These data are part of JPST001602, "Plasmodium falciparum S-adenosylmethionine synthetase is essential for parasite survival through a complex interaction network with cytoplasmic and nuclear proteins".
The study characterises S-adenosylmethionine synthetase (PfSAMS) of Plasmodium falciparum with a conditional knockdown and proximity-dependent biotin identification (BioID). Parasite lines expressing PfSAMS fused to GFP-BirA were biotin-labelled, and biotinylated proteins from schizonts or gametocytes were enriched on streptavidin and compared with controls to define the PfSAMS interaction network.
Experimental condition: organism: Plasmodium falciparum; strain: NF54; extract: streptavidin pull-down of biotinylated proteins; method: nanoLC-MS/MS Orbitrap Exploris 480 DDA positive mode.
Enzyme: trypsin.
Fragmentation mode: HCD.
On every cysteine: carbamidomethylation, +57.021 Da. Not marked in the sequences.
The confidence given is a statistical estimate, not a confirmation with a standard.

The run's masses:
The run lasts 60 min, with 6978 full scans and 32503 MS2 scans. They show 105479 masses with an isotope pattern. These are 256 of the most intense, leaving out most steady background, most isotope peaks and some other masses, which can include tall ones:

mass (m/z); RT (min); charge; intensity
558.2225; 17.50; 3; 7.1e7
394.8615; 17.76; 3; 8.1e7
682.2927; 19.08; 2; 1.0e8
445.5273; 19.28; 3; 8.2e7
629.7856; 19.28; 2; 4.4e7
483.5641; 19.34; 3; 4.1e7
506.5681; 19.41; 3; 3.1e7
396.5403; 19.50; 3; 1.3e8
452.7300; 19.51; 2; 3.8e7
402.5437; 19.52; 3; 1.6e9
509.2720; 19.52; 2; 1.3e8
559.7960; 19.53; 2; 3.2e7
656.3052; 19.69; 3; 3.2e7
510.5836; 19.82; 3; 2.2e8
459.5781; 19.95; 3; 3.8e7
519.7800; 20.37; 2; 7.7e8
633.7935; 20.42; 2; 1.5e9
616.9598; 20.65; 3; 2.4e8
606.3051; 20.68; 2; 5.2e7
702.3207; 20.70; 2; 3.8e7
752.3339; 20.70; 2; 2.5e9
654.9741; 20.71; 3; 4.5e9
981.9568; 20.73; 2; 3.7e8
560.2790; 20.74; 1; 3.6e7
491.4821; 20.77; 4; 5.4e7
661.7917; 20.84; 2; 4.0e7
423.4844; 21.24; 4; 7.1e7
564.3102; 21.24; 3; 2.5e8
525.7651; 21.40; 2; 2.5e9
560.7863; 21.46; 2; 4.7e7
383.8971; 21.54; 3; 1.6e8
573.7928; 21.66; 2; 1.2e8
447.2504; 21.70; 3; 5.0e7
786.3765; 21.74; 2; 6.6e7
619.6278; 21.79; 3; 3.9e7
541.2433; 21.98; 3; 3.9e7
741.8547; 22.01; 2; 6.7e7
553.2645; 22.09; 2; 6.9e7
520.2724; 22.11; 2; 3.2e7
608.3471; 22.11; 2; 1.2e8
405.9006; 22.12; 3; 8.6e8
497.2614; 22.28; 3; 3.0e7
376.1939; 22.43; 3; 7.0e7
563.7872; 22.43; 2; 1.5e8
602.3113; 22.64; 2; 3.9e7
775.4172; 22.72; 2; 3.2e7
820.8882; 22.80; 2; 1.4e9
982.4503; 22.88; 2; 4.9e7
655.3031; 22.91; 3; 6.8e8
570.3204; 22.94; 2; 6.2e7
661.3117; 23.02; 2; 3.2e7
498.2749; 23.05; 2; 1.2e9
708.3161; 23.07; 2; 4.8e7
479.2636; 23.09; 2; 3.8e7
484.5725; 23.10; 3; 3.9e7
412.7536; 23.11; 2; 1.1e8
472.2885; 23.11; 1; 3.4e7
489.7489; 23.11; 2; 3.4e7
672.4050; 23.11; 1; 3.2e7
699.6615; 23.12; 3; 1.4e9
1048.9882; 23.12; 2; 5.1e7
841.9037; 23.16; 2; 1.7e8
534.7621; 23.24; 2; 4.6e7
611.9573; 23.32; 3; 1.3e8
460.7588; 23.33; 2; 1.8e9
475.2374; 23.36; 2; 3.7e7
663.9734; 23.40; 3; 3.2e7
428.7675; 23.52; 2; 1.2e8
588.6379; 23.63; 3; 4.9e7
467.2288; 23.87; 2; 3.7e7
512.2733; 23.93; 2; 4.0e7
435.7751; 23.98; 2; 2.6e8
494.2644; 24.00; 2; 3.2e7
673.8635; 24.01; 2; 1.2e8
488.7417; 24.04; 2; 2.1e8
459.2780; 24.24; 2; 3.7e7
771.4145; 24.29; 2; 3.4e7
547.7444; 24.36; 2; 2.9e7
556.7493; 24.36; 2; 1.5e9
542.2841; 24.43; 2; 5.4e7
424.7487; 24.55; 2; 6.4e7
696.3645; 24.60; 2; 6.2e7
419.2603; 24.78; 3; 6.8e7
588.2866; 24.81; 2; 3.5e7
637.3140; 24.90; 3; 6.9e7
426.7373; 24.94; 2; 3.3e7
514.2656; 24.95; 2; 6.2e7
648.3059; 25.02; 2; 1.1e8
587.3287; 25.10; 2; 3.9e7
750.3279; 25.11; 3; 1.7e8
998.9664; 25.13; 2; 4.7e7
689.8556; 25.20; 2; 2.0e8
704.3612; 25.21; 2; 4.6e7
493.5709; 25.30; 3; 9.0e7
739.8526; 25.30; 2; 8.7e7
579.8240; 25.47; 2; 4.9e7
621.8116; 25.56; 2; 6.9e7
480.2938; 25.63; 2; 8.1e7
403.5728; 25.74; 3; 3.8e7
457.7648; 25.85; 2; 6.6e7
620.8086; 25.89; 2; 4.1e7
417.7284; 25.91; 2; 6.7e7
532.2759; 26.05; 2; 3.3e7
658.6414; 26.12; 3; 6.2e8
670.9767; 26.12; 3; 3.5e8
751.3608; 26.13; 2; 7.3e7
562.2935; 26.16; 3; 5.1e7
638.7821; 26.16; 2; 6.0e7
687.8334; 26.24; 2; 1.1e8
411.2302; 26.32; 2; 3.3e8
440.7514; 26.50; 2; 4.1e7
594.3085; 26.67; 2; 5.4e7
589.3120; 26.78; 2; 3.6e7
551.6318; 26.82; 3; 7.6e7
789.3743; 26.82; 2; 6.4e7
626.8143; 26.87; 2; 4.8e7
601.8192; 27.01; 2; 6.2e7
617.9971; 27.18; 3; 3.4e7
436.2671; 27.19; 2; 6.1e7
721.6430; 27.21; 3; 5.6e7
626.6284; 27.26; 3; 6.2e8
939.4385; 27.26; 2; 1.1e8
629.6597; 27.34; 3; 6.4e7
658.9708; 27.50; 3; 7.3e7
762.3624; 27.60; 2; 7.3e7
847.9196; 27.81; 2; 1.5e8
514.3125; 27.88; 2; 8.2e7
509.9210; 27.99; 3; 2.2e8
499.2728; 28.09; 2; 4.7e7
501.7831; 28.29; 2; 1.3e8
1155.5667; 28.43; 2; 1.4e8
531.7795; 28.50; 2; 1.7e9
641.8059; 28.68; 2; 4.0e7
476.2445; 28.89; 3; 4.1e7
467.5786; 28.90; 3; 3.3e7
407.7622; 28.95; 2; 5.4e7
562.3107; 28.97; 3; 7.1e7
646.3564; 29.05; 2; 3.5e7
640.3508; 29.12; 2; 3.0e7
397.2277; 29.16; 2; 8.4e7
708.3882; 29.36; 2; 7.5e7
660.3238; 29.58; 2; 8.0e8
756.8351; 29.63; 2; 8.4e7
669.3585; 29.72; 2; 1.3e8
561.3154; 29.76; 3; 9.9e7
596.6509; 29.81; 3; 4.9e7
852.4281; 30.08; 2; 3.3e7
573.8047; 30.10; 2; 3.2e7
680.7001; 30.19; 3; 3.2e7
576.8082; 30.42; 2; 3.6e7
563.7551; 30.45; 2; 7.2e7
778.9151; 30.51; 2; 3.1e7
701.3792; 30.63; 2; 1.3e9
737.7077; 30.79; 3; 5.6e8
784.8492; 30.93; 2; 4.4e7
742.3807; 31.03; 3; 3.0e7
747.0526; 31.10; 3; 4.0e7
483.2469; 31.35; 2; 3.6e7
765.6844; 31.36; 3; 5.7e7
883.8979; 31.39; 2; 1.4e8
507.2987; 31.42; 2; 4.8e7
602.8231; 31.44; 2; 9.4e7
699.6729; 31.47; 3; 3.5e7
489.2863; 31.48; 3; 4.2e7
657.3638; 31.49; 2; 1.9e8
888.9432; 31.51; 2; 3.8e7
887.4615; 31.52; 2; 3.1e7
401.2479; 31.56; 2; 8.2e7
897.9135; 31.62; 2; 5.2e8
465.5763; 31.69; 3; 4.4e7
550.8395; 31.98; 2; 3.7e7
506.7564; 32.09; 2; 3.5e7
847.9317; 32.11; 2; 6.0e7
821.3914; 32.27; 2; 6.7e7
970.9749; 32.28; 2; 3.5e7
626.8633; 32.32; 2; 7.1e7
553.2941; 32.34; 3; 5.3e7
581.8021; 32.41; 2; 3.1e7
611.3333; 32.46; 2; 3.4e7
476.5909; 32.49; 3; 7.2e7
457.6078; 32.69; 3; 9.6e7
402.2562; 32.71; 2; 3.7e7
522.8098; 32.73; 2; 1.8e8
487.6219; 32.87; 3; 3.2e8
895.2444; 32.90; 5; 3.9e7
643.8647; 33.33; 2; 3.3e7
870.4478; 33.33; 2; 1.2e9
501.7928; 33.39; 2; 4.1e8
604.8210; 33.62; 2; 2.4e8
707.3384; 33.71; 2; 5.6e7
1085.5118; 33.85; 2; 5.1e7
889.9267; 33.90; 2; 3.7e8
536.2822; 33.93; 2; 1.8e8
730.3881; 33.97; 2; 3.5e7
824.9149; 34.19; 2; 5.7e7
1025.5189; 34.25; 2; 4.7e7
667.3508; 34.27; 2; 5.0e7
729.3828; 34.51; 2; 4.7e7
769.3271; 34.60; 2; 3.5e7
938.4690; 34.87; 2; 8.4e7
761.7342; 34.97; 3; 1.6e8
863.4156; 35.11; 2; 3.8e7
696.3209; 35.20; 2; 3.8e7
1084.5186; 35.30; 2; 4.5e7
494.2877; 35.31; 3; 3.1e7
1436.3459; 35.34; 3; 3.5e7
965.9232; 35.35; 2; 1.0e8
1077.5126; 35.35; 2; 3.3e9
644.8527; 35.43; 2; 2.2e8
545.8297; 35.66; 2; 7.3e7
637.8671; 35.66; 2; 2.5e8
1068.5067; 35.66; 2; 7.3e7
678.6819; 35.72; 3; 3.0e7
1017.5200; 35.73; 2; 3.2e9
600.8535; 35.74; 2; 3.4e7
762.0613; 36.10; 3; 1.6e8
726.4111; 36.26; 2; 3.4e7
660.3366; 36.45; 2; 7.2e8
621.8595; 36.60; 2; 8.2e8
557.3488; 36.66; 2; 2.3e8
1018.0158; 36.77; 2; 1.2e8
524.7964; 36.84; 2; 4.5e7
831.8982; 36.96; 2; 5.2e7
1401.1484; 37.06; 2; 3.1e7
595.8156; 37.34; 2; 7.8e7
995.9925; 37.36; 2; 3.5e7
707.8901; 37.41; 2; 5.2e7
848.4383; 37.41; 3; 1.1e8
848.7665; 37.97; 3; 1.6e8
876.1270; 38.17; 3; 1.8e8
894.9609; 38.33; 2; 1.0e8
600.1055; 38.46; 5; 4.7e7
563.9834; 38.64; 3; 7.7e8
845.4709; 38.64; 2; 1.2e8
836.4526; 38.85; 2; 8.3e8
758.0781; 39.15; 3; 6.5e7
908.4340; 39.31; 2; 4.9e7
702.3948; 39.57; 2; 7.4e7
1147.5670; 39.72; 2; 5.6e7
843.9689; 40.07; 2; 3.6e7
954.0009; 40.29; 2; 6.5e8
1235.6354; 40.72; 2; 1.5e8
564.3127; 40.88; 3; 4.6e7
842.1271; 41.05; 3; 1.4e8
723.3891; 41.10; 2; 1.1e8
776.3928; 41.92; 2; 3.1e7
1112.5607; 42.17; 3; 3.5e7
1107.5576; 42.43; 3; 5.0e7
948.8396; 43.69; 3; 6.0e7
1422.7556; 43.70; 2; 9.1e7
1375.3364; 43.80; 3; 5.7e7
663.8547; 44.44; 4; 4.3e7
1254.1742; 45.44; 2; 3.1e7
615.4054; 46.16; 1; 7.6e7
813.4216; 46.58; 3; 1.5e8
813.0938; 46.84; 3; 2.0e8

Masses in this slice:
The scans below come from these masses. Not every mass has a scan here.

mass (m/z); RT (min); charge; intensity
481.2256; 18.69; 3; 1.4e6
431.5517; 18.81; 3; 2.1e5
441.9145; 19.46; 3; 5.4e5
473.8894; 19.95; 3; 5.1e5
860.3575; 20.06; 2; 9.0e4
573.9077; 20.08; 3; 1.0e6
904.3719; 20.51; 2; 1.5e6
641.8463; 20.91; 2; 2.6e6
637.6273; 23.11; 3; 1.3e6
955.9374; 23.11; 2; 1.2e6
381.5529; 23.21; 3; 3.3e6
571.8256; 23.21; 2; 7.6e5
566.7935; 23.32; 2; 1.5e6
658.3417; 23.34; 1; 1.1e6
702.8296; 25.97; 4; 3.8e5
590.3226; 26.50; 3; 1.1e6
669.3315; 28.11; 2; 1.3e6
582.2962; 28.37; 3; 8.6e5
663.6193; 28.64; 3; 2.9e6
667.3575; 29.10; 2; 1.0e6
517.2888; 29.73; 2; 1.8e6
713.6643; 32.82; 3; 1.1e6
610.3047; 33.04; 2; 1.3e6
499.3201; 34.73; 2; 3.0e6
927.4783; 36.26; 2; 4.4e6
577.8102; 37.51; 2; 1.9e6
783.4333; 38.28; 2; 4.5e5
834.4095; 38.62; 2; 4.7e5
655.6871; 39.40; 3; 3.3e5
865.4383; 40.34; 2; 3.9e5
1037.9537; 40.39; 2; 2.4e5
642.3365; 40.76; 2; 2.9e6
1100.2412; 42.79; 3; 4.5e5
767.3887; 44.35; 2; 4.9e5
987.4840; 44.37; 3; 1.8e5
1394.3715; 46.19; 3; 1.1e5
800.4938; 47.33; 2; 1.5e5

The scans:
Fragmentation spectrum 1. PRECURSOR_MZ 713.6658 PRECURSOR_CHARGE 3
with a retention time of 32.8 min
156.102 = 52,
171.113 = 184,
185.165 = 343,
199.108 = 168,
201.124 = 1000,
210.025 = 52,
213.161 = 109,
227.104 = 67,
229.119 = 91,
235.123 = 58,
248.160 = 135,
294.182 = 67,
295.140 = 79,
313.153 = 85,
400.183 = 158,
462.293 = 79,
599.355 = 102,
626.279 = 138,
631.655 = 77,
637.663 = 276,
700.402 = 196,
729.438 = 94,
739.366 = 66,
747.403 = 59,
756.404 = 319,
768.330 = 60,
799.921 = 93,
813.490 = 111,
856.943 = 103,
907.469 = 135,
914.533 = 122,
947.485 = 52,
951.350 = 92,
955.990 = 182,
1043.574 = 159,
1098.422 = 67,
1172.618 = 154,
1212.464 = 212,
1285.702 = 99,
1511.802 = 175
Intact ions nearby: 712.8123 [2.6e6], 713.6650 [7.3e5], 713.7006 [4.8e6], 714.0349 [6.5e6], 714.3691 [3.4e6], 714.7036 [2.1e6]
Peak identities:
y6: 729.438
b2: 235.123
b7: 768.330
Putative peptide: HPSFPSDMSTCYPQMILK (confidence 60%)
Another precursor seems to contribute: DIPTNSPELEETLTHTITK (3+), giving b2 229.119, y2 248.160, y4 462.293, y5 599.355, y6 700.402, y8 914.533, y9 1043.574, y10 1172.618, y11 1285.702, y13 1511.802

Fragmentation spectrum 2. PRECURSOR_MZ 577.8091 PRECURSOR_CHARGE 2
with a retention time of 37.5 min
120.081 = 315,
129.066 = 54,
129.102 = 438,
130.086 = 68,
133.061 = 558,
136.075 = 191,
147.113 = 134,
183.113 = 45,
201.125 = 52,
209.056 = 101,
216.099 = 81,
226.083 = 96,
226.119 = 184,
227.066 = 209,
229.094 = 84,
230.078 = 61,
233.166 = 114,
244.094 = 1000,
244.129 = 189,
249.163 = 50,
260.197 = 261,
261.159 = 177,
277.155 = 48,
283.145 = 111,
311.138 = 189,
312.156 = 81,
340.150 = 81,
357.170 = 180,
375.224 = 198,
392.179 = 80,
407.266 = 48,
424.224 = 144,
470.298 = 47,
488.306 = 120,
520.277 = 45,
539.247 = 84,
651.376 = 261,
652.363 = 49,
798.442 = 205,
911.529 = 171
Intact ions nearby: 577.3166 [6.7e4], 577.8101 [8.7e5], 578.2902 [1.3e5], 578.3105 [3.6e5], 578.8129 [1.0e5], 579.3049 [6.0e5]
Peak identities:
y2: 260.197
y3: 375.224
y4: 488.306
y5: 651.376
y6: 798.442
y7: 911.529
b2: 244.094
b3: 357.170
y4-H2O: 470.298
b2-H2O: 226.083
b2-NH3: 227.066
b3-NH3: 340.150
a2: 216.099
int. LF-CO: 233.166
int. DK: 244.129
int. LF: 261.159
int. YL: 277.155
int. FY-CO: 283.145
int. FY: 311.138
int. LFY: 424.224
int. YLDK: 520.277
int. FYLD: 539.247
Imm-F: 120.081
Imm-Y: 136.075
Putative peptide: DQLFYLDKL (confidence 99%)

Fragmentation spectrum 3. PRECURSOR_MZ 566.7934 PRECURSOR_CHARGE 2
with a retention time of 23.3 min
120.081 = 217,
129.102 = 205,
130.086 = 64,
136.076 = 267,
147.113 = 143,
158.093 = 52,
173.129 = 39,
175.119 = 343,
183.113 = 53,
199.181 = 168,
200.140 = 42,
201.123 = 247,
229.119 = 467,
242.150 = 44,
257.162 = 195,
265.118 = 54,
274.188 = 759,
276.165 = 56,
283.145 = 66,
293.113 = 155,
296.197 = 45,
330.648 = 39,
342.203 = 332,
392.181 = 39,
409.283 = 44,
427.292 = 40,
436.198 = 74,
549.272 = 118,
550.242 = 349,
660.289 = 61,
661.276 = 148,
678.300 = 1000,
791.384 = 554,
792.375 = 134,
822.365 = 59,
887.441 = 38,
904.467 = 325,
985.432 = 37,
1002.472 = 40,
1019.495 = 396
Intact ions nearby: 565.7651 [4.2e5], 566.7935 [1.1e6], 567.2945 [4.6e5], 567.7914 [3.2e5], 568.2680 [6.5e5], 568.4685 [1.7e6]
Peak identities:
y1: 175.119
y2: 276.165
y3: 436.198
y4: 550.242
y5: 678.300
y6: 791.384
y7: 904.467
y8: 1019.495
b2: 229.119
b3: 342.203
y1-NH3: 158.093
y5-H2O: 660.289
y5-NH3: 661.276
y5-H2O++: 330.648
y7-NH3: 887.441
y8-NH3: 1002.472
a2: 201.123
int. IQ: 242.150
Putative peptide: IDLIQNCTR (confidence 99%)

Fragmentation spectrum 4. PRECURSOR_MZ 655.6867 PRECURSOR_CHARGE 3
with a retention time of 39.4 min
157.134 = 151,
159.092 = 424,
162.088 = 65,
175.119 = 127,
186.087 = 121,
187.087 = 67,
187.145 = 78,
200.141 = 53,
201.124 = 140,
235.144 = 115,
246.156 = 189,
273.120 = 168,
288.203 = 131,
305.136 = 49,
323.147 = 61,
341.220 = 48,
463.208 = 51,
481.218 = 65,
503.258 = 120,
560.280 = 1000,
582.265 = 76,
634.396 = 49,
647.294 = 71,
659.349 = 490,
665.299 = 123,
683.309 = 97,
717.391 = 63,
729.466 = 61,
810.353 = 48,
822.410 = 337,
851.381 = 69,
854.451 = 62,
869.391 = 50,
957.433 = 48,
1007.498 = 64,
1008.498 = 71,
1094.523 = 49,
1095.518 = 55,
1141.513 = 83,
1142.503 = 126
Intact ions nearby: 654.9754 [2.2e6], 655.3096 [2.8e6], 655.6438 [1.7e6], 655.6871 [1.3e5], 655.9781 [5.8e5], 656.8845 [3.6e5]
Peak identities:
y1: 175.119
y2: 288.203
y7: 717.391
y8: 854.451
b3: 273.120
b13-H2O++: 659.349
Putative peptide: ASNILGDVLDIHSGGIDLR (confidence 85%)

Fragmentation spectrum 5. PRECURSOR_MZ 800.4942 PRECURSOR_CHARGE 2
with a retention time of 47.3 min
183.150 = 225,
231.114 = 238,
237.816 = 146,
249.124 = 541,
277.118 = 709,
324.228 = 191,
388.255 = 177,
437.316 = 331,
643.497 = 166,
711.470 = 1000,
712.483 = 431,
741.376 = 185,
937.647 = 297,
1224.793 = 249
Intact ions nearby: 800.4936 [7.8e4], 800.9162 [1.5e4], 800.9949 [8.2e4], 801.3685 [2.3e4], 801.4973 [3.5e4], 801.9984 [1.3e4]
Peak identities:
y3: 388.255
y6: 711.470
y8: 937.647
y11: 1224.793
b2: 277.118
a2: 249.124
int. IIP: 324.228
Putative peptide: EFVSSIIIPLLIQK (confidence 90%)

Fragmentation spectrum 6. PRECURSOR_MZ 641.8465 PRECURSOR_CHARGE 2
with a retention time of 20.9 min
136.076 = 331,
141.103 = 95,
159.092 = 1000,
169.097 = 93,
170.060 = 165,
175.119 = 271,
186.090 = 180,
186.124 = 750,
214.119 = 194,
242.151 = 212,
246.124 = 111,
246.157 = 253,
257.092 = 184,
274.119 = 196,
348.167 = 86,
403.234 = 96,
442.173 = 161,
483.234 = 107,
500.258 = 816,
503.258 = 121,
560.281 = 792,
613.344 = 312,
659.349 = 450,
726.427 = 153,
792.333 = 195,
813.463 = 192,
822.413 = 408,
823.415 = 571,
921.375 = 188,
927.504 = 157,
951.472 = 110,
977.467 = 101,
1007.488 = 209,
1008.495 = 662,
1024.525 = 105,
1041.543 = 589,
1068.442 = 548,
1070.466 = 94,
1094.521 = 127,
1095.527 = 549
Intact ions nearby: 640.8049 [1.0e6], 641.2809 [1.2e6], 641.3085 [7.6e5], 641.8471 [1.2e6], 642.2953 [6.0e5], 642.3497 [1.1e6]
Peak identities:
y1: 175.119
y4: 500.258
y5: 613.344
y6: 726.427
y7: 813.463
y8: 927.504
y9: 1041.543
b2: 242.151
y4-NH3: 483.234
y9-NH3: 1024.525
Putative peptide: IQNNSIIPNNR (confidence 99%)
Another precursor seems to contribute: NVFENCDVER (2+), giving b2 214.119, y3 403.234, y6 792.333, y7 921.375, y8 1068.442

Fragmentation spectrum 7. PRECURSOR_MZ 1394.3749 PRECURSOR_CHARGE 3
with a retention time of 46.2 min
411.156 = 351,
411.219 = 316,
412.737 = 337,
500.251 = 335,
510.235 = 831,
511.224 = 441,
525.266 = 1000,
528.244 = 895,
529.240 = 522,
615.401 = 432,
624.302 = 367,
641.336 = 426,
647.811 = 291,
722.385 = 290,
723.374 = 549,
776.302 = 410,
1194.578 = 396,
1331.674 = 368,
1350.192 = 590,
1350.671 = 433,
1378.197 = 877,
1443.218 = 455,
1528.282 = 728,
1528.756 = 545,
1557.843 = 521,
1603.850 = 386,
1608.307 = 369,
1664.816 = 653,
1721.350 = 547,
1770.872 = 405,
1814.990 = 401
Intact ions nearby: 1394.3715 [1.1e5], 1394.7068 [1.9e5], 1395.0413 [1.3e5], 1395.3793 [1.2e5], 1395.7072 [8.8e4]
Peak identities: nothing assigned
Putative peptide: unknown

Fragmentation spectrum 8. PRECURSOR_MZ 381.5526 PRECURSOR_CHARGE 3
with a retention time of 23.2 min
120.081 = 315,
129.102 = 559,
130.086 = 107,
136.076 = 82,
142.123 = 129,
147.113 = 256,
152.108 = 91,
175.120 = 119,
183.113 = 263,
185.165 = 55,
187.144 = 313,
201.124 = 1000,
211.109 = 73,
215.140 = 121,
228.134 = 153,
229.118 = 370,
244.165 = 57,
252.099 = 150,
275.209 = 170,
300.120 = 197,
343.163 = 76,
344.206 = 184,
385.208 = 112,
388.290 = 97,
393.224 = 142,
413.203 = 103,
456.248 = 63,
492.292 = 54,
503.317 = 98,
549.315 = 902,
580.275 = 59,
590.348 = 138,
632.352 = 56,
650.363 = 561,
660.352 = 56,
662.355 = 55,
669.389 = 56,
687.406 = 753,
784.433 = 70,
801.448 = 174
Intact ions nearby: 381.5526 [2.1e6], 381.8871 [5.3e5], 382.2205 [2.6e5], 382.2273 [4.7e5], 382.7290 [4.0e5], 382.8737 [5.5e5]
Peak identities:
y1: 147.113
y2: 275.209
y3: 388.290
y4: 503.317
y5: 590.348
y6: 687.406
y6++: 344.206
y7: 801.448
b2: 229.118
b4: 456.248
y1-H2O: 129.102
y1-NH3: 130.086
y6-H2O: 669.389
y7-NH3: 784.433
b2-H2O: 211.109
a2: 201.124
int. LN: 228.134
int. PSD: 300.120
int. DLN: 343.163
int. PSDI: 413.203
Putative peptide: IDLNPSDIKK (confidence 99%)

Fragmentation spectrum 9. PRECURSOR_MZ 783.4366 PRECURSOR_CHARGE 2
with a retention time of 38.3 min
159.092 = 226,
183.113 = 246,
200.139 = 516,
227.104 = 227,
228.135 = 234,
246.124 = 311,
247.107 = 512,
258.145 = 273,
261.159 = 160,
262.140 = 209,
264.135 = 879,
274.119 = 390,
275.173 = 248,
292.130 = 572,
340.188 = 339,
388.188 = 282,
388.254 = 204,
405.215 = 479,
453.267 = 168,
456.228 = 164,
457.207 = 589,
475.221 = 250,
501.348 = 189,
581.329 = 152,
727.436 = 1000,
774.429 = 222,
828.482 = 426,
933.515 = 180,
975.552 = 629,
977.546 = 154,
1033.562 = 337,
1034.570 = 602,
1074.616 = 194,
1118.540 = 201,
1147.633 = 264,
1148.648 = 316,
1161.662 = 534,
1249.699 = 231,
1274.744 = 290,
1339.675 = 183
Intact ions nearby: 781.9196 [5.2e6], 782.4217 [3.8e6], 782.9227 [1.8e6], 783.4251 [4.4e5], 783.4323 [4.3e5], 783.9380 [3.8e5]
Peak identities:
y2: 275.173
y3: 388.254
y4: 501.348
y6: 727.436
y7: 828.482
y8: 975.552
y9: 1074.616
y10: 1161.662
y10++: 581.329
y11: 1274.744
b2: 292.130
b3: 405.215
y2-NH3: 258.145
b2-H2O: 274.119
b3-NH3: 388.188
b4-NH3: 475.221
a2: 264.135
parent-H2O++: 774.429
int. PE: 227.104
int. PEL: 340.188
Putative peptide: QYLSVFTPELLQK (confidence 99%)

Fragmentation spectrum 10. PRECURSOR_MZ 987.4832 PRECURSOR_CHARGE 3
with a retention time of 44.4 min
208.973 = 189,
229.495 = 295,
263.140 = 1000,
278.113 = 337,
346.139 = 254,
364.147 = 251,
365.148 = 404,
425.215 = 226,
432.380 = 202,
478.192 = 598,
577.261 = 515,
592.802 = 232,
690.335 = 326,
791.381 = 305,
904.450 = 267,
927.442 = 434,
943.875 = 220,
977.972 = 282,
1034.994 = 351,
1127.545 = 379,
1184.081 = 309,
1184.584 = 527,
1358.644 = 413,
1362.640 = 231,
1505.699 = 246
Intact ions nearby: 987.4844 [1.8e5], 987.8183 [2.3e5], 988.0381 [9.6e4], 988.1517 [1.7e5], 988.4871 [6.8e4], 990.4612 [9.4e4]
Peak identities: nothing assigned
Putative peptide: unassigned

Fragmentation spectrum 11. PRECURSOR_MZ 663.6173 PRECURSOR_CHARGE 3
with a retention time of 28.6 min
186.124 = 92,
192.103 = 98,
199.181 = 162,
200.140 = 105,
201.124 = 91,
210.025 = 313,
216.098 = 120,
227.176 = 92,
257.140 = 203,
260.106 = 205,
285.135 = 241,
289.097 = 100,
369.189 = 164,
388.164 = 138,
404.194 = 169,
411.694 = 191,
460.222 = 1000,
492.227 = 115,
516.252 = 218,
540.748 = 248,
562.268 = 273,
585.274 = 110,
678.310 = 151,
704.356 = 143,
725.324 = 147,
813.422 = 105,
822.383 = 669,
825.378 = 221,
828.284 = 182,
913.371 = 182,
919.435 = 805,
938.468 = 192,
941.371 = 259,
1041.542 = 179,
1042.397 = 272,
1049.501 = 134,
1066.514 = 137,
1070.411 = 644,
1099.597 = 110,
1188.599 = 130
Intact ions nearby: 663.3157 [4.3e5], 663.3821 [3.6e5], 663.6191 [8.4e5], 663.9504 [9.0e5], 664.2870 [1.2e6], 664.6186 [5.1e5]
Peak identities: nothing assigned
Putative peptide: unassigned

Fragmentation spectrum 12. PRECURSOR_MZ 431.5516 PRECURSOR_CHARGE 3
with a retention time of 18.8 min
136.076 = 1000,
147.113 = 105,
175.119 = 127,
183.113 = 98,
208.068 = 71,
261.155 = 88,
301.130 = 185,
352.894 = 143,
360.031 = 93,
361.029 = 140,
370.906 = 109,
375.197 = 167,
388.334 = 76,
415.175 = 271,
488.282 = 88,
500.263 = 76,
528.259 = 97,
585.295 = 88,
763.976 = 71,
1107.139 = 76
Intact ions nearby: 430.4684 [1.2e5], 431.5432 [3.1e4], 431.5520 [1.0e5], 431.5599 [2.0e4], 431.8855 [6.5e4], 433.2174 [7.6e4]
Peak identities:
y1: 147.113
y2: 261.155
y3: 375.197
y4: 488.282
b2: 301.130
b3: 415.175
b4: 528.259
y5-NH3: 585.295
a4: 500.263
Imm-Y: 136.076
Putative peptide: YHNIYNINNK (confidence 99%)

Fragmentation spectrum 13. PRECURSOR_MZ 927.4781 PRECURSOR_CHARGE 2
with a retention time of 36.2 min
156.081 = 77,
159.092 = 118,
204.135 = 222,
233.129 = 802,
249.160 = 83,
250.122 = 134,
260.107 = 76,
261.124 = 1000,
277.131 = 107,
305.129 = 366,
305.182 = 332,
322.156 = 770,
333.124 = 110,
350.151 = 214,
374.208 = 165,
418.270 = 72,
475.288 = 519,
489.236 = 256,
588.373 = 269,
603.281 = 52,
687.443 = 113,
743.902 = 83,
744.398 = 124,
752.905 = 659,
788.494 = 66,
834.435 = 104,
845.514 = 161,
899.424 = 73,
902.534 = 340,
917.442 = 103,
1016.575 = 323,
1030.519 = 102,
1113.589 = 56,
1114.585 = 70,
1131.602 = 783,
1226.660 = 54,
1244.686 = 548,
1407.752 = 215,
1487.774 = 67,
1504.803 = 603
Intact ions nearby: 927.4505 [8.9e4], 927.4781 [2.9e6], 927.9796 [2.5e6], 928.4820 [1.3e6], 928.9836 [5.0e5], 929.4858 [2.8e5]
Peak identities:
y2: 204.135
y3: 305.182
y4: 418.270
y5: 475.288
y6: 588.373
y7: 687.443
y8: 788.494
y9: 845.514
y10: 902.534
y11: 1016.575
y12: 1131.602
y13: 1244.686
y14: 1407.752
y15: 1504.803
y15++: 752.905
y16++: 834.435
b2: 350.151
y12-H2O: 1113.589
y12-NH3: 1114.585
y15-NH3: 1487.774
y15-H2O++: 743.902
y15-NH3++: 744.398
a2: 322.156
int. YP-CO: 233.129
int. YP: 261.124
int. PYI: 374.208
int. PYID: 489.236
int. PYIDN: 603.281
Imm-W: 159.092
Putative peptide: WYPYIDNGGTVIGLTGK (confidence 99%)

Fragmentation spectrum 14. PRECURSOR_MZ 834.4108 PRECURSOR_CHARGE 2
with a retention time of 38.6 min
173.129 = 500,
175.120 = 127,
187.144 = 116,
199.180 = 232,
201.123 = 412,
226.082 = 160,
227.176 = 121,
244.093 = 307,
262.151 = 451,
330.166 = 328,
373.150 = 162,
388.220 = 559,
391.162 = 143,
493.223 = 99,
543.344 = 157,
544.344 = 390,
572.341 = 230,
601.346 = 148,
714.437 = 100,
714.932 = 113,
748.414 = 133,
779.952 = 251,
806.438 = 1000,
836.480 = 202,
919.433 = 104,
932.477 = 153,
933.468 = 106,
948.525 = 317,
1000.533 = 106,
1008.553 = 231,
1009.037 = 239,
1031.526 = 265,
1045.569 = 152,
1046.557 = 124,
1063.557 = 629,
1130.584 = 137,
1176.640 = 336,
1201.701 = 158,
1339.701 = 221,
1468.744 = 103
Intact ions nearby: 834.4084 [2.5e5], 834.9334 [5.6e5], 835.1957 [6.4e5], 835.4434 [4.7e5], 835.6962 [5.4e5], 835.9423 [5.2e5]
Peak identities:
y4: 388.220
y10: 1031.526
y11: 1130.584
b2: 244.093
b3: 391.162
b2-H2O: 226.082
b3-H2O: 373.150
Putative peptide: ENFFVLDICAAPGSK (confidence 90%)

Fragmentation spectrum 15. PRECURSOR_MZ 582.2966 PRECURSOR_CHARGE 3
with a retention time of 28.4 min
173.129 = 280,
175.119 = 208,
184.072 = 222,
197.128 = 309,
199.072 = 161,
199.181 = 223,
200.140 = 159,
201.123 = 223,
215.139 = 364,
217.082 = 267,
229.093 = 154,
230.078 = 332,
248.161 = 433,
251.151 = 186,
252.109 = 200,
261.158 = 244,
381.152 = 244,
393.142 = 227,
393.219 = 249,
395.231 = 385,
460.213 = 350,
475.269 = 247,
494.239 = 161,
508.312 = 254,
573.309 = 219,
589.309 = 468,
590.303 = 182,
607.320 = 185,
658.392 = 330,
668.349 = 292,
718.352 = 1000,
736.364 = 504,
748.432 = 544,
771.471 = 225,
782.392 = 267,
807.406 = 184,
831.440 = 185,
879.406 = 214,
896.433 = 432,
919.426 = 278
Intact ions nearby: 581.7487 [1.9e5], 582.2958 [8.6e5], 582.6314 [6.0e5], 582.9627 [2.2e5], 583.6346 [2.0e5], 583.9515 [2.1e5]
Peak identities:
y2: 248.161
y3: 395.231
y4: 508.312
y5: 668.349
y6: 782.392
y7: 896.433
b5: 607.320
b6: 736.364
y7-NH3: 879.406
b4-H2O: 475.269
b5-H2O: 589.309
b5-NH3: 590.303
b6-H2O: 718.352
b7-H2O: 831.440
a2: 215.139
int. NN: 229.093
int. IH: 251.151
int. HN: 252.109
int. LF: 261.158
int. HNE: 381.152
int. IHNE: 494.239
Putative peptide: ELIHNEINNCLFTK (confidence 99%)

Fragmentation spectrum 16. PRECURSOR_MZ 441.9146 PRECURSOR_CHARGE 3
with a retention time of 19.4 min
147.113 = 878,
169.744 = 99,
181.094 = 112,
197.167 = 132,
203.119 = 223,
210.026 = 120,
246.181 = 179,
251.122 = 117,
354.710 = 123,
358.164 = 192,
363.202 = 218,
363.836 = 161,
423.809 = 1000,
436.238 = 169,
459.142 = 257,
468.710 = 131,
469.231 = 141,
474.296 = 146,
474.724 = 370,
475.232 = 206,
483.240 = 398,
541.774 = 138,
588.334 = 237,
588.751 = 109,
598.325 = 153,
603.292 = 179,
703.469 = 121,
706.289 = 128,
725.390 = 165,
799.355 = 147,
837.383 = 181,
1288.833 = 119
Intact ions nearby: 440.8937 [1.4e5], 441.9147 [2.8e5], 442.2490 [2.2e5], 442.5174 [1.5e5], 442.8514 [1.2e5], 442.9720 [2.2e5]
Peak identities:
y1: 147.113
y2: 246.181
y4: 474.296
y5: 588.334
y6: 725.390
y6++: 363.202
y9++: 541.774
y10++: 598.325
b8++: 483.240
b4-NH3: 469.231
b8-NH3++: 474.724
parent-NH3+++: 436.238
int. IED: 358.164
Putative peptide: KIEDIHNDIVK (confidence 99%)

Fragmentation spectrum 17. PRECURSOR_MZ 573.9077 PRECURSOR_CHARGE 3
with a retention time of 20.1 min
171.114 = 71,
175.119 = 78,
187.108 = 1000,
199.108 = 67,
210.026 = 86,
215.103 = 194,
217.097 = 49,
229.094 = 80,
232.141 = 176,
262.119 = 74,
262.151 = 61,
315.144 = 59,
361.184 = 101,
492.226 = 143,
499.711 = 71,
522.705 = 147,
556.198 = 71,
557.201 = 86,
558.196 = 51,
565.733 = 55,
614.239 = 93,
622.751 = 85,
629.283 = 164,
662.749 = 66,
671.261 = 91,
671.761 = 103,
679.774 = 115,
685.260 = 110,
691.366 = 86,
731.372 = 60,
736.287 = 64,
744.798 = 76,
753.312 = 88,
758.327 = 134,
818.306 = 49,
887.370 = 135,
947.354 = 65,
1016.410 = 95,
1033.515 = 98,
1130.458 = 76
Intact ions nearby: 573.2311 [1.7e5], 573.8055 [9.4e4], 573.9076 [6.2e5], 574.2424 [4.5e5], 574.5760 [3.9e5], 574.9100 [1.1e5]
Peak identities:
y1: 175.119
y2: 232.141
y3: 361.184
y4: 492.226
y5: 629.283
y5++: 315.144
y6: 758.327
y7: 887.370
y8: 1016.410
y9: 1130.458
y9++: 565.733
y10++: 622.751
y11++: 679.774
y12++: 753.312
b2: 215.103
b12++: 744.798
y8-H2O++: 499.711
y10-NH3++: 614.239
b11-H2O++: 671.261
b11-NH3++: 671.761
a2: 187.108
int. NN: 229.094
int. FN: 262.119
Putative peptide: DVFNNNEEEHMEGR (confidence 99%)

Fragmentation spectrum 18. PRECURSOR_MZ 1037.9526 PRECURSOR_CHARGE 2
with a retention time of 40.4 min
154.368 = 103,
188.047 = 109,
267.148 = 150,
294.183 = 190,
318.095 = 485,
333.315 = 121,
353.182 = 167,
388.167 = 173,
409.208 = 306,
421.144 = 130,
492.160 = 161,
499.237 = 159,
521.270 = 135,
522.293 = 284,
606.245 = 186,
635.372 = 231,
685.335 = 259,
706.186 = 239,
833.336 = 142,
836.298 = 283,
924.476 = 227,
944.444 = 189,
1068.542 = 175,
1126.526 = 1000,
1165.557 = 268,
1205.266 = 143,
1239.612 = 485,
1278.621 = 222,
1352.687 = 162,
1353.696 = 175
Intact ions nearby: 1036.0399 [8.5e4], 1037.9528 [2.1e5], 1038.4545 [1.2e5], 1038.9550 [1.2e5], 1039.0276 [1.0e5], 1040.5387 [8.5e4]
Peak identities:
y2: 294.183
y3: 409.208
y4: 522.293
y5: 635.372
y8: 924.476
y10: 1126.526
y11: 1239.612
y12: 1352.687
b3: 318.095
b7: 836.298
b6-NH3: 706.186
int. CNL: 388.167
y12 isotope: 1353.696
Putative peptide: SDDMCNLISDSSDILDFK (confidence 99%)

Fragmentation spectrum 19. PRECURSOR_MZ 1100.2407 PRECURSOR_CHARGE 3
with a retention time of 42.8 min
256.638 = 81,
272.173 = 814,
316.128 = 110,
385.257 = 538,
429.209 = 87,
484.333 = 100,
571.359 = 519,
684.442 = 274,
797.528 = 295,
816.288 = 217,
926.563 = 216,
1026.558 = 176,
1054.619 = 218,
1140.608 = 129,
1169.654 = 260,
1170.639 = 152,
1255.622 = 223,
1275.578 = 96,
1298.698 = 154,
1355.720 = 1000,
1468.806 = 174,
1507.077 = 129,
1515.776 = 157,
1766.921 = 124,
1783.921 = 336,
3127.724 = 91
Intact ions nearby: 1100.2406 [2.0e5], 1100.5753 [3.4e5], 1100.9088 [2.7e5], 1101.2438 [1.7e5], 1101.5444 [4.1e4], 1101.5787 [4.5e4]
Peak identities:
y2: 272.173
y3: 385.257
y4: 484.333
y5: 571.359
y6: 684.442
y7: 797.528
y8: 926.563
y9: 1054.619
y10: 1169.654
y11: 1298.698
y12: 1355.720
y13: 1468.806
y16: 1783.921
b9: 1026.558
b10: 1140.608
b11: 1255.622
b13: 1515.776
y16-NH3: 1766.921
int. SNN: 316.128
int. QVNS: 429.209
Putative peptide: IKNEQVNSINDFISNNLGEDQEILSVIPR (confidence 99%)

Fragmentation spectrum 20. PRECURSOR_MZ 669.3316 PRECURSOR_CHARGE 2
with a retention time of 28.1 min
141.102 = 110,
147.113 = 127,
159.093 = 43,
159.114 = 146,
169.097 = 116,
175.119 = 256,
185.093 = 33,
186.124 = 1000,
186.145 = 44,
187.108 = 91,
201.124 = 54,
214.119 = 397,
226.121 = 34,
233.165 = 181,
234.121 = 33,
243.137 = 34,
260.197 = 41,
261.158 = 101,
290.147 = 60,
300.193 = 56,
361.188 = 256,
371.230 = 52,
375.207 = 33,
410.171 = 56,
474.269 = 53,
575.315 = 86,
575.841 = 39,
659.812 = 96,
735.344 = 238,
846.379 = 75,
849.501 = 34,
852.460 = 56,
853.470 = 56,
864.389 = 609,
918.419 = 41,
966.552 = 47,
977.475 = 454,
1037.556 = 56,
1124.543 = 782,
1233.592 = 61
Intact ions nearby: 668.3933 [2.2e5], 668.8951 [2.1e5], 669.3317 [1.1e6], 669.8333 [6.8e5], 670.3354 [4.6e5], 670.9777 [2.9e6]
Peak identities:
y1: 175.119
y2: 290.147
y5: 575.315
y6: 735.344
y8: 977.475
y9: 1124.543
b2: 214.119
b3: 361.188
b4: 474.269
b7: 864.389
b7-H2O: 846.379
a2: 186.124
int. FI-CO: 233.165
int. IE: 243.137
int. FI: 261.158
Putative peptide: NVFIECTAIDR (confidence 99%)

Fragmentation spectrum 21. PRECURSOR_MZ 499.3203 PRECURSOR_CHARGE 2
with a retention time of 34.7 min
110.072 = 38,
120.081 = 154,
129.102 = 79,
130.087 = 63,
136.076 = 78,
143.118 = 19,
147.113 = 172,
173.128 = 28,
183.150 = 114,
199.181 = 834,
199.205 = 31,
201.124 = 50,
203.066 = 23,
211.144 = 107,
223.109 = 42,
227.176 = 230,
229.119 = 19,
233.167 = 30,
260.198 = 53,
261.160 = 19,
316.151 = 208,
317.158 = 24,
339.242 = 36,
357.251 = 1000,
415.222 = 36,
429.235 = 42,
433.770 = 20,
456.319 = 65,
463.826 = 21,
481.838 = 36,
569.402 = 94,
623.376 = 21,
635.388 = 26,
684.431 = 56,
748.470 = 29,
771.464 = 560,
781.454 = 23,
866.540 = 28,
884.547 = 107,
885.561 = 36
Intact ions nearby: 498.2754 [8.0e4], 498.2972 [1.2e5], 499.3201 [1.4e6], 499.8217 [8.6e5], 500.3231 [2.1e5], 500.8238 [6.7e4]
Peak identities:
y1: 147.113
y2: 260.198
y3: 357.251
y4: 456.319
y5: 569.402
y6: 684.431
y7: 771.464
y8: 884.547
b2: 227.176
b4: 429.235
y1-H2O: 129.102
y1-NH3: 130.087
y3-H2O: 339.242
y8-H2O: 866.540
y8-H2O++: 433.770
b6-H2O: 623.376
a2: 199.181
int. LS-CO: 173.128
int. PI-CO: 183.150
int. LS: 201.124
int. SD: 203.066
int. PI: 211.144
int. DL: 229.119
int. LSD: 316.151
int. SDLV: 415.222
Putative peptide: LLSDLVPIK (confidence 99%)

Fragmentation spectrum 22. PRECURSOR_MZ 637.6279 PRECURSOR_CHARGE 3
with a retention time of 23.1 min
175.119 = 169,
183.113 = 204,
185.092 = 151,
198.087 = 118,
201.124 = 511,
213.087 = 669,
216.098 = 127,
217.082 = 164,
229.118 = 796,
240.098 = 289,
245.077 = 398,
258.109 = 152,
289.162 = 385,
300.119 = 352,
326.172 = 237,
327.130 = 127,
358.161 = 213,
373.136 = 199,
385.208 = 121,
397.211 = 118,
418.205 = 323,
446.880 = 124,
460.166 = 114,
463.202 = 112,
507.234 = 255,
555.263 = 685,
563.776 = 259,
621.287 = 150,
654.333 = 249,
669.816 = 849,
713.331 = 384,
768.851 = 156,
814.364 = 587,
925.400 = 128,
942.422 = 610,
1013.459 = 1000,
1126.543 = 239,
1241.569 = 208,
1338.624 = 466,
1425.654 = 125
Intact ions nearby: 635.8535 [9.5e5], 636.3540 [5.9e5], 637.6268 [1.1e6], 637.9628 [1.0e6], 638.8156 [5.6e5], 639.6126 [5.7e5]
Peak identities:
y1: 175.119
y2: 289.162
y3: 418.205
y4: 555.263
y5: 654.333
y6: 814.364
y7: 942.422
y8: 1013.459
y8++: 507.234
y9: 1126.543
y9++: 563.776
y10: 1241.569
y10++: 621.287
y11: 1338.624
y11++: 669.816
y12: 1425.654
y12++: 713.331
b2: 229.118
b3: 358.161
y7-NH3: 925.400
y7-NH3++: 463.202
y13-NH3++: 768.851
a2: 201.124
int. SP: 185.092
int. QS-H2O: 198.087
int. PD: 213.087
int. QS: 216.098
int. DE-CO: 217.082
int. EQ-H2O: 240.098
int. DE: 245.077
int. EQ: 258.109
int. SPD: 300.119
int. PDI: 326.172
int. DEQ: 373.136
int. PDIA: 397.211
int. DEQS: 460.166
Putative peptide: IDEQSPDIAQCVHENR (confidence 99%)

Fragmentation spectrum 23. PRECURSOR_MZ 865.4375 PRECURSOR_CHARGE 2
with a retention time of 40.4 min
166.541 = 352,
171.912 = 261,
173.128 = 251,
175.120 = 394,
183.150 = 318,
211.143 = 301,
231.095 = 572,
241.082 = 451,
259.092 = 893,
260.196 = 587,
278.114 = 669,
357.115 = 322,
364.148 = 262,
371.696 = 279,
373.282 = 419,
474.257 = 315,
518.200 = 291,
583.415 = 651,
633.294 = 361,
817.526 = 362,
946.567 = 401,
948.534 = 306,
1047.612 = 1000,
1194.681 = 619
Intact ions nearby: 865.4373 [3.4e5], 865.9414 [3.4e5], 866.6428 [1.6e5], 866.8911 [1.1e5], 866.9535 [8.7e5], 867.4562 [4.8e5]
Peak identities:
y2: 260.196
y3: 373.282
y5: 583.415
y7: 817.526
y8: 946.567
y9: 1047.612
y10: 1194.681
b2: 259.092
b2-H2O: 241.082
a2: 231.095
int. PI-CO: 183.150
int. PI: 211.143
int. YN: 278.114
Putative peptide: EEYNFTEFSPIILK (confidence 99%)

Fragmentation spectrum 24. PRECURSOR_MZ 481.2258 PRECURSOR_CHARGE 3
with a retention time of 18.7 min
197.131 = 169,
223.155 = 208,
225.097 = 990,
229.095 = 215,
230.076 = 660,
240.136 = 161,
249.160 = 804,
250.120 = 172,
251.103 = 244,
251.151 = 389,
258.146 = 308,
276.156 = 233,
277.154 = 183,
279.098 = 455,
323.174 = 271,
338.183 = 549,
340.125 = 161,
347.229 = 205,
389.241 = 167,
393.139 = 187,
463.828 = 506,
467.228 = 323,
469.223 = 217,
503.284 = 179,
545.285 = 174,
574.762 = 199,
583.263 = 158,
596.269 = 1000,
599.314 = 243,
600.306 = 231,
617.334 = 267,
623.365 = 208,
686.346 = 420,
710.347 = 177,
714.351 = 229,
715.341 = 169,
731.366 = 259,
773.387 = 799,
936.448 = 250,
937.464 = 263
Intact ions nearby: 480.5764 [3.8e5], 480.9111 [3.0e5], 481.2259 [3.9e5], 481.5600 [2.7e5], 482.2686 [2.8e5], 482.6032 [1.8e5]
Peak identities:
y3: 347.229
y5: 599.314
y6: 686.346
y7: 773.387
y8: 936.448
y10++: 583.263
b2: 277.154
a2: 249.160
int. SHD: 340.125
int. YDN: 393.139
Putative peptide: LYDNYSSHDSLK (confidence 99%)
Another precursor seems to contribute: SHIEELNNNIEK (3+), giving b2 225.097, y2 276.156, b3 338.183, y3 389.241, b4 467.228, y4 503.284, b5 596.269, y6 731.366

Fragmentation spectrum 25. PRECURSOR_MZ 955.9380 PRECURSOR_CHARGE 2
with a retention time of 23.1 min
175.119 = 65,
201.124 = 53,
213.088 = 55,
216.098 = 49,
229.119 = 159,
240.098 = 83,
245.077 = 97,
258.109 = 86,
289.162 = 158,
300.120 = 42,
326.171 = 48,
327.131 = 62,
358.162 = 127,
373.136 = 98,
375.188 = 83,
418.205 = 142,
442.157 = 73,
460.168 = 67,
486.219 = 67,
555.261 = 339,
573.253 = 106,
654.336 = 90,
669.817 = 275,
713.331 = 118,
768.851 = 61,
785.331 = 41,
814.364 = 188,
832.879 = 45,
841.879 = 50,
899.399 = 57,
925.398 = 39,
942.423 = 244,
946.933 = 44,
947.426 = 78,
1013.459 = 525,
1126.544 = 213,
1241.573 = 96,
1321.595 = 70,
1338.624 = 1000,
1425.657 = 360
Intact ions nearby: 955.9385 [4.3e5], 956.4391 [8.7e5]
The same neutral mass as scan 22, in a different charge state and at about the same time. Shared peaks include that scan's y7, y8, y9, y10, y11, y11++, y12 and y12++.
Peak identities:
y1: 175.119
y2: 289.162
y3: 418.205
y4: 555.261
y5: 654.336
y6: 814.364
y7: 942.423
y8: 1013.459
y9: 1126.544
y10: 1241.573
y11: 1338.624
y11++: 669.817
y12: 1425.657
y12++: 713.331
y14++: 841.879
y15++: 899.399
b2: 229.119
b3: 358.162
b4: 486.219
b5: 573.253
b7: 785.331
y7-NH3: 925.398
y11-NH3: 1321.595
y13-NH3++: 768.851
y14-H2O++: 832.879
a2: 201.124
parent-H2O++: 946.933
parent-NH3++: 947.426
int. PD: 213.088
int. QS: 216.098
int. EQ-H2O: 240.098
int. DE: 245.077
int. EQ: 258.109
int. SPD: 300.120
int. PDI: 326.171
int. DEQ: 373.136
int. DEQS: 460.168
Putative peptide: IDEQSPDIAQCVHENR (confidence 99%)

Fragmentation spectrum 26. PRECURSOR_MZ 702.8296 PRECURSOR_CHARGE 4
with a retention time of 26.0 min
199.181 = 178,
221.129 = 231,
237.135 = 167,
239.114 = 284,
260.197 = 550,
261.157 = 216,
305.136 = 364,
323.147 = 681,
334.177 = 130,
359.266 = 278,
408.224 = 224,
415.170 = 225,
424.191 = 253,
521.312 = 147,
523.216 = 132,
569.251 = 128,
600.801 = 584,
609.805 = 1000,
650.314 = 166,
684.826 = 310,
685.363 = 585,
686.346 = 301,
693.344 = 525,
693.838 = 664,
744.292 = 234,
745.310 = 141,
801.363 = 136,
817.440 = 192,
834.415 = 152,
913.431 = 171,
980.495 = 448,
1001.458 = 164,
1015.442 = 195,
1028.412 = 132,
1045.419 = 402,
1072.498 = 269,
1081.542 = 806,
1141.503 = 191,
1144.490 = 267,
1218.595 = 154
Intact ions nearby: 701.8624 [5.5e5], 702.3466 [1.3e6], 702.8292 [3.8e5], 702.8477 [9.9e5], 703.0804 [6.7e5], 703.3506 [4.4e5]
Peak identities:
y2: 261.157
y3: 408.224
y4: 521.312
y7: 913.431
b3: 415.170
b6: 744.292
b19++: 1144.490
y5-NH3++: 334.177
Putative peptide: YNHVDDIDNNNLKDPQNDYIFNK (confidence 90%)
Another precursor seems to contribute: NAHTYDVEDVLK (2+), giving y2 260.197, b3 323.147, y3 359.266, b4 424.191, y8 980.495, b9 1045.419, y9 1081.542, y10 1218.595

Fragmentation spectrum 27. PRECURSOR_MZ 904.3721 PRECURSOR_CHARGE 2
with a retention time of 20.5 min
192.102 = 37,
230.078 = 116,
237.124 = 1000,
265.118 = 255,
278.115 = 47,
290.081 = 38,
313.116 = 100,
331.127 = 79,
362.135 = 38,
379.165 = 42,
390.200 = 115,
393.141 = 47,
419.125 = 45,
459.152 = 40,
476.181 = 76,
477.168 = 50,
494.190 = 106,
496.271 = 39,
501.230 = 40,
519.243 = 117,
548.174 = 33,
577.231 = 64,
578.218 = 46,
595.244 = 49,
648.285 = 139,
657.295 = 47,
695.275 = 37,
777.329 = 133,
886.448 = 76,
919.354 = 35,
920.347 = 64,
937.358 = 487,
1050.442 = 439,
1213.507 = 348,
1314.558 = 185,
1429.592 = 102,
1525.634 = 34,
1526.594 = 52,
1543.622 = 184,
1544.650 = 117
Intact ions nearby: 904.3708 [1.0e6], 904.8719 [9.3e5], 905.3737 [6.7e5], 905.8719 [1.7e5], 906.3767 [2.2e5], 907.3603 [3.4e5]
Peak identities:
y3: 390.200
y4: 519.243
y5: 648.285
y6: 777.329
y7: 937.358
y8: 1050.442
y9: 1213.507
y10: 1314.558
y11: 1429.592
y12: 1543.622
b2: 265.118
b3: 379.165
b4: 494.190
b5: 595.244
y4-H2O: 501.230
y7-H2O: 919.354
y12-H2O: 1525.634
y12-NH3: 1526.594
b3-NH3: 362.135
b4-H2O: 476.181
b4-NH3: 477.168
b5-H2O: 577.231
b5-NH3: 578.218
a2: 237.124
int. ND: 230.078
int. YN: 278.115
int. CE: 290.081
int. NDT-H2O: 313.116
int. NDT: 331.127
int. YND: 393.141
int. CEE: 419.125
Putative peptide: TYNDTYICEEENEK (confidence 99%)

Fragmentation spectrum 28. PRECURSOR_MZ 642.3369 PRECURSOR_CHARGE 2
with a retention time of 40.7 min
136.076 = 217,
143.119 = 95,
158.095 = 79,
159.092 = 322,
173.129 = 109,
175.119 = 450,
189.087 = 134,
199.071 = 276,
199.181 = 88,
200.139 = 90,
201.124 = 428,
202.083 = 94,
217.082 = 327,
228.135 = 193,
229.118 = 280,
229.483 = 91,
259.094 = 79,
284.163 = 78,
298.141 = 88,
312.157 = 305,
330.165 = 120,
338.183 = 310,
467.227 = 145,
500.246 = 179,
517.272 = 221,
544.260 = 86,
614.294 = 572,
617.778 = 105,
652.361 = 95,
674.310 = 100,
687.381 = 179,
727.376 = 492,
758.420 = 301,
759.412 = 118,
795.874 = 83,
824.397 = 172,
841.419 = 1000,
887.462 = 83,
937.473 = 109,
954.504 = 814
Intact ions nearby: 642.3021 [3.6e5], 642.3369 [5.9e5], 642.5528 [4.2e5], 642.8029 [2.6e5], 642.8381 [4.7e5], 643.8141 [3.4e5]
Peak identities:
y1: 175.119
y2: 338.183
y3: 467.227
y4: 614.294
y5: 727.376
y6: 841.419
y7: 954.504
b2: 217.082
b3: 330.165
y1-NH3: 158.095
y6-NH3: 824.397
y7-NH3: 937.473
b2-H2O: 199.071
b3-H2O: 312.157
b6-H2O: 652.361
a2: 189.087
int. SI-CO: 173.129
int. LN-CO: 200.139
int. SI: 201.124
int. LN: 228.135
Imm-Y: 136.076
Putative peptide: ESILNLFEYR (confidence 99%)

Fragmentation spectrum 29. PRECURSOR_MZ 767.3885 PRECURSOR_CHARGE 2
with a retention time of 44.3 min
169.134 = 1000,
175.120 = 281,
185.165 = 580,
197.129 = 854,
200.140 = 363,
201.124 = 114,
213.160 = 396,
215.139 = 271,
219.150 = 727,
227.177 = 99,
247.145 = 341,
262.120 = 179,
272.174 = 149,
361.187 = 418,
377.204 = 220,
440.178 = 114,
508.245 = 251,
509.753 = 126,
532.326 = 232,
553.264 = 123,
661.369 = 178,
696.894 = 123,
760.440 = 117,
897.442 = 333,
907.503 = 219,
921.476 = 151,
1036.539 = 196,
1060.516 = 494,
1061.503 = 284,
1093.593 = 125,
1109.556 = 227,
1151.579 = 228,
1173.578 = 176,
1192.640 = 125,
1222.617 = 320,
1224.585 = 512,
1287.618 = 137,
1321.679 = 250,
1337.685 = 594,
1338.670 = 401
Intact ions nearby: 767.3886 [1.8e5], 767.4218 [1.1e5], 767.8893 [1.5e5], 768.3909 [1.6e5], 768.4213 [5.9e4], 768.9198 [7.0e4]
Peak identities:
y3: 377.204
y4: 508.245
y7: 897.442
y9: 1173.578
b2: 247.145
b3: 361.187
a2: 219.150
int. LYEF: 553.264
Putative peptide: VFNLYEFIMTEK (confidence 99%)
Another precursor seems to contribute: VLVADEFVEFLPR (2+), giving y1 175.120, b2 213.160, y2 272.174, y4 532.326, y5 661.369, y6 760.440, y7 907.503, y9 1151.579, y10 1222.617, y11 1321.679

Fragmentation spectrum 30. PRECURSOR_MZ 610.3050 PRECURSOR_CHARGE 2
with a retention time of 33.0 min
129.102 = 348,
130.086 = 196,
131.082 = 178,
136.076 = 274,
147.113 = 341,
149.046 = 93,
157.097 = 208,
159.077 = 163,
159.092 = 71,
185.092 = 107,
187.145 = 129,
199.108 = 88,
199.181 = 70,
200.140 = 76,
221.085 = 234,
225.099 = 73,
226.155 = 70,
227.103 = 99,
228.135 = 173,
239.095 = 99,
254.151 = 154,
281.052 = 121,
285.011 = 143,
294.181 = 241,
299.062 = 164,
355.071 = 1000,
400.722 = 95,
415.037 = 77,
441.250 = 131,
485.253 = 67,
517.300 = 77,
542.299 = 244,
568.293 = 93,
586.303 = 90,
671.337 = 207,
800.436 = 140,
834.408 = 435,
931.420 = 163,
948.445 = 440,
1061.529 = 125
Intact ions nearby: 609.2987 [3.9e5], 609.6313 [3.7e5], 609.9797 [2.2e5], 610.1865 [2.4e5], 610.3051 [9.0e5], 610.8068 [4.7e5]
Peak identities:
y1: 147.113
y2: 294.181
y3: 441.250
y4: 542.299
y5: 671.337
y6: 834.408
y7: 948.445
y8: 1061.529
b2: 159.077
y1-H2O: 129.102
y1-NH3: 130.086
y7-NH3: 931.420
b3-H2O: 254.151
a2: 131.082
int. LN-CO: 200.140
int. LN: 228.135
Imm-Y: 136.076
Putative peptide: GTLNYETFFK (confidence 99%)

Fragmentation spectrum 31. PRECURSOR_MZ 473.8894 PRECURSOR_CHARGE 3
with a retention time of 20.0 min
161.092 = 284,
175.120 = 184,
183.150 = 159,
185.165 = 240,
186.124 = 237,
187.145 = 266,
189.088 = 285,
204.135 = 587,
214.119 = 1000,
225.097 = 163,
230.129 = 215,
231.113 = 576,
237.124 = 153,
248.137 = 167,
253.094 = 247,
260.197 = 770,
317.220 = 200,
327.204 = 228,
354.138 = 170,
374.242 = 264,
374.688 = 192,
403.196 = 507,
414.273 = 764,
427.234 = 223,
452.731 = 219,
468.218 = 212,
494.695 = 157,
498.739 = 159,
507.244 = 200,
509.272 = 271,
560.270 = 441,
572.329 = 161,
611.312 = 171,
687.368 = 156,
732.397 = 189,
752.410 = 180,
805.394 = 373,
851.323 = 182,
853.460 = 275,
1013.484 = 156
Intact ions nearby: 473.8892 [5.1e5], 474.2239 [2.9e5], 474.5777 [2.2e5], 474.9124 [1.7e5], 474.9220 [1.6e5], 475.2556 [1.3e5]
Peak identities:
y2: 204.135
y3: 317.220
y4: 414.273
y7: 752.410
y8: 853.460
y8++: 427.234
y9: 1013.484
y9++: 507.244
y2-H2O: 186.124
y9-NH3++: 498.739
b7-H2O: 851.323
b8-H2O++: 494.695
a2: 248.137
parent-NH3+++: 468.218
Putative peptide: QFMCTSNHPLGK (confidence 99%)

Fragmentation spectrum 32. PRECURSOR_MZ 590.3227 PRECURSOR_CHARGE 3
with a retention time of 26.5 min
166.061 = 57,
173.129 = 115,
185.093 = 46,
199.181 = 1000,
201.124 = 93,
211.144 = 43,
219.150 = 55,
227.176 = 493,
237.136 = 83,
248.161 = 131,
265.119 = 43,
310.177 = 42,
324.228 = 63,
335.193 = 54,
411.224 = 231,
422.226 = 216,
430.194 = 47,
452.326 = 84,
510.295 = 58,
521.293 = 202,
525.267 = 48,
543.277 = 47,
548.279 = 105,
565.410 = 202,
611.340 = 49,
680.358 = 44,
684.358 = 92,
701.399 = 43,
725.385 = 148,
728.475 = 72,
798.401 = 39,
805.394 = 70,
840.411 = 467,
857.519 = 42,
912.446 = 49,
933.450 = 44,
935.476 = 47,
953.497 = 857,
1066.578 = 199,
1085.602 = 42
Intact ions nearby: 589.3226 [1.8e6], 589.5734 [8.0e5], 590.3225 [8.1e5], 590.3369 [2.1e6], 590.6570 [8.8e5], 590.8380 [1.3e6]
Peak identities:
y2: 248.161
y3: 335.193
y4: 422.226
y5: 521.293
y6: 684.358
y7: 798.401
y8: 912.446
b4: 452.326
b5: 565.410
b6: 728.475
b7: 857.519
b9: 1085.602
int. PLL: 324.228
Putative peptide: KPLLIYENNYVSSTK (confidence 99%)
Another precursor seems to contribute: ILIDNTVYTK (2+), giving b2 227.176, y3 411.224, y4 510.295, y5 611.340, y6 725.385, y7 840.411, y8 953.497, y9 1066.578

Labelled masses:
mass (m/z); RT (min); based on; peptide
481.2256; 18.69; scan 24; LYDNYSSHDSLK
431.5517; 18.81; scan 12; YHNIYNINNK
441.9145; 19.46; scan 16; KIEDIHNDIVK
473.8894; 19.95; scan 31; QFMCTSNHPLGK
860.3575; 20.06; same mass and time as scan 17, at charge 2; DVFNNNEEEHMEGR
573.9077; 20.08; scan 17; DVFNNNEEEHMEGR
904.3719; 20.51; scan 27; TYNDTYICEEENEK
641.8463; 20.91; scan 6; IQNNSIIPNNR
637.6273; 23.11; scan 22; IDEQSPDIAQCVHENR
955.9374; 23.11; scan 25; IDEQSPDIAQCVHENR
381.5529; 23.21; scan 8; IDLNPSDIKK
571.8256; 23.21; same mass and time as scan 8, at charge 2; IDLNPSDIKK
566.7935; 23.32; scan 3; IDLIQNCTR
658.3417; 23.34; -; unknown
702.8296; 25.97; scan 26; YNHVDDIDNNNLKDPQNDYIFNK
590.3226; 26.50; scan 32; KPLLIYENNYVSSTK
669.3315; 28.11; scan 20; NVFIECTAIDR
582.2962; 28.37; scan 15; ELIHNEINNCLFTK
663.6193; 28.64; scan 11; unknown
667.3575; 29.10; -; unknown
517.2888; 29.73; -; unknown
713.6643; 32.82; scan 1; HPSFPSDMSTCYPQMILK (uncertain)
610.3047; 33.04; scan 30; GTLNYETFFK
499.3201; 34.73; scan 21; LLSDLVPIK
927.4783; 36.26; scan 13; WYPYIDNGGTVIGLTGK
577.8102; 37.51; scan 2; DQLFYLDKL
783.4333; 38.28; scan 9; QYLSVFTPELLQK
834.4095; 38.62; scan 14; ENFFVLDICAAPGSK
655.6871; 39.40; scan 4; ASNILGDVLDIHSGGIDLR
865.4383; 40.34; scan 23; EEYNFTEFSPIILK
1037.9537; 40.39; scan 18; SDDMCNLISDSSDILDFK
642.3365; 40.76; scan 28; ESILNLFEYR
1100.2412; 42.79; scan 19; IKNEQVNSINDFISNNLGEDQEILSVIPR
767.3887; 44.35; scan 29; VFNLYEFIMTEK
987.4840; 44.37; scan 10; unknown
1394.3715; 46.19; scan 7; unknown
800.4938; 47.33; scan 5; EFVSSIIIPLLIQK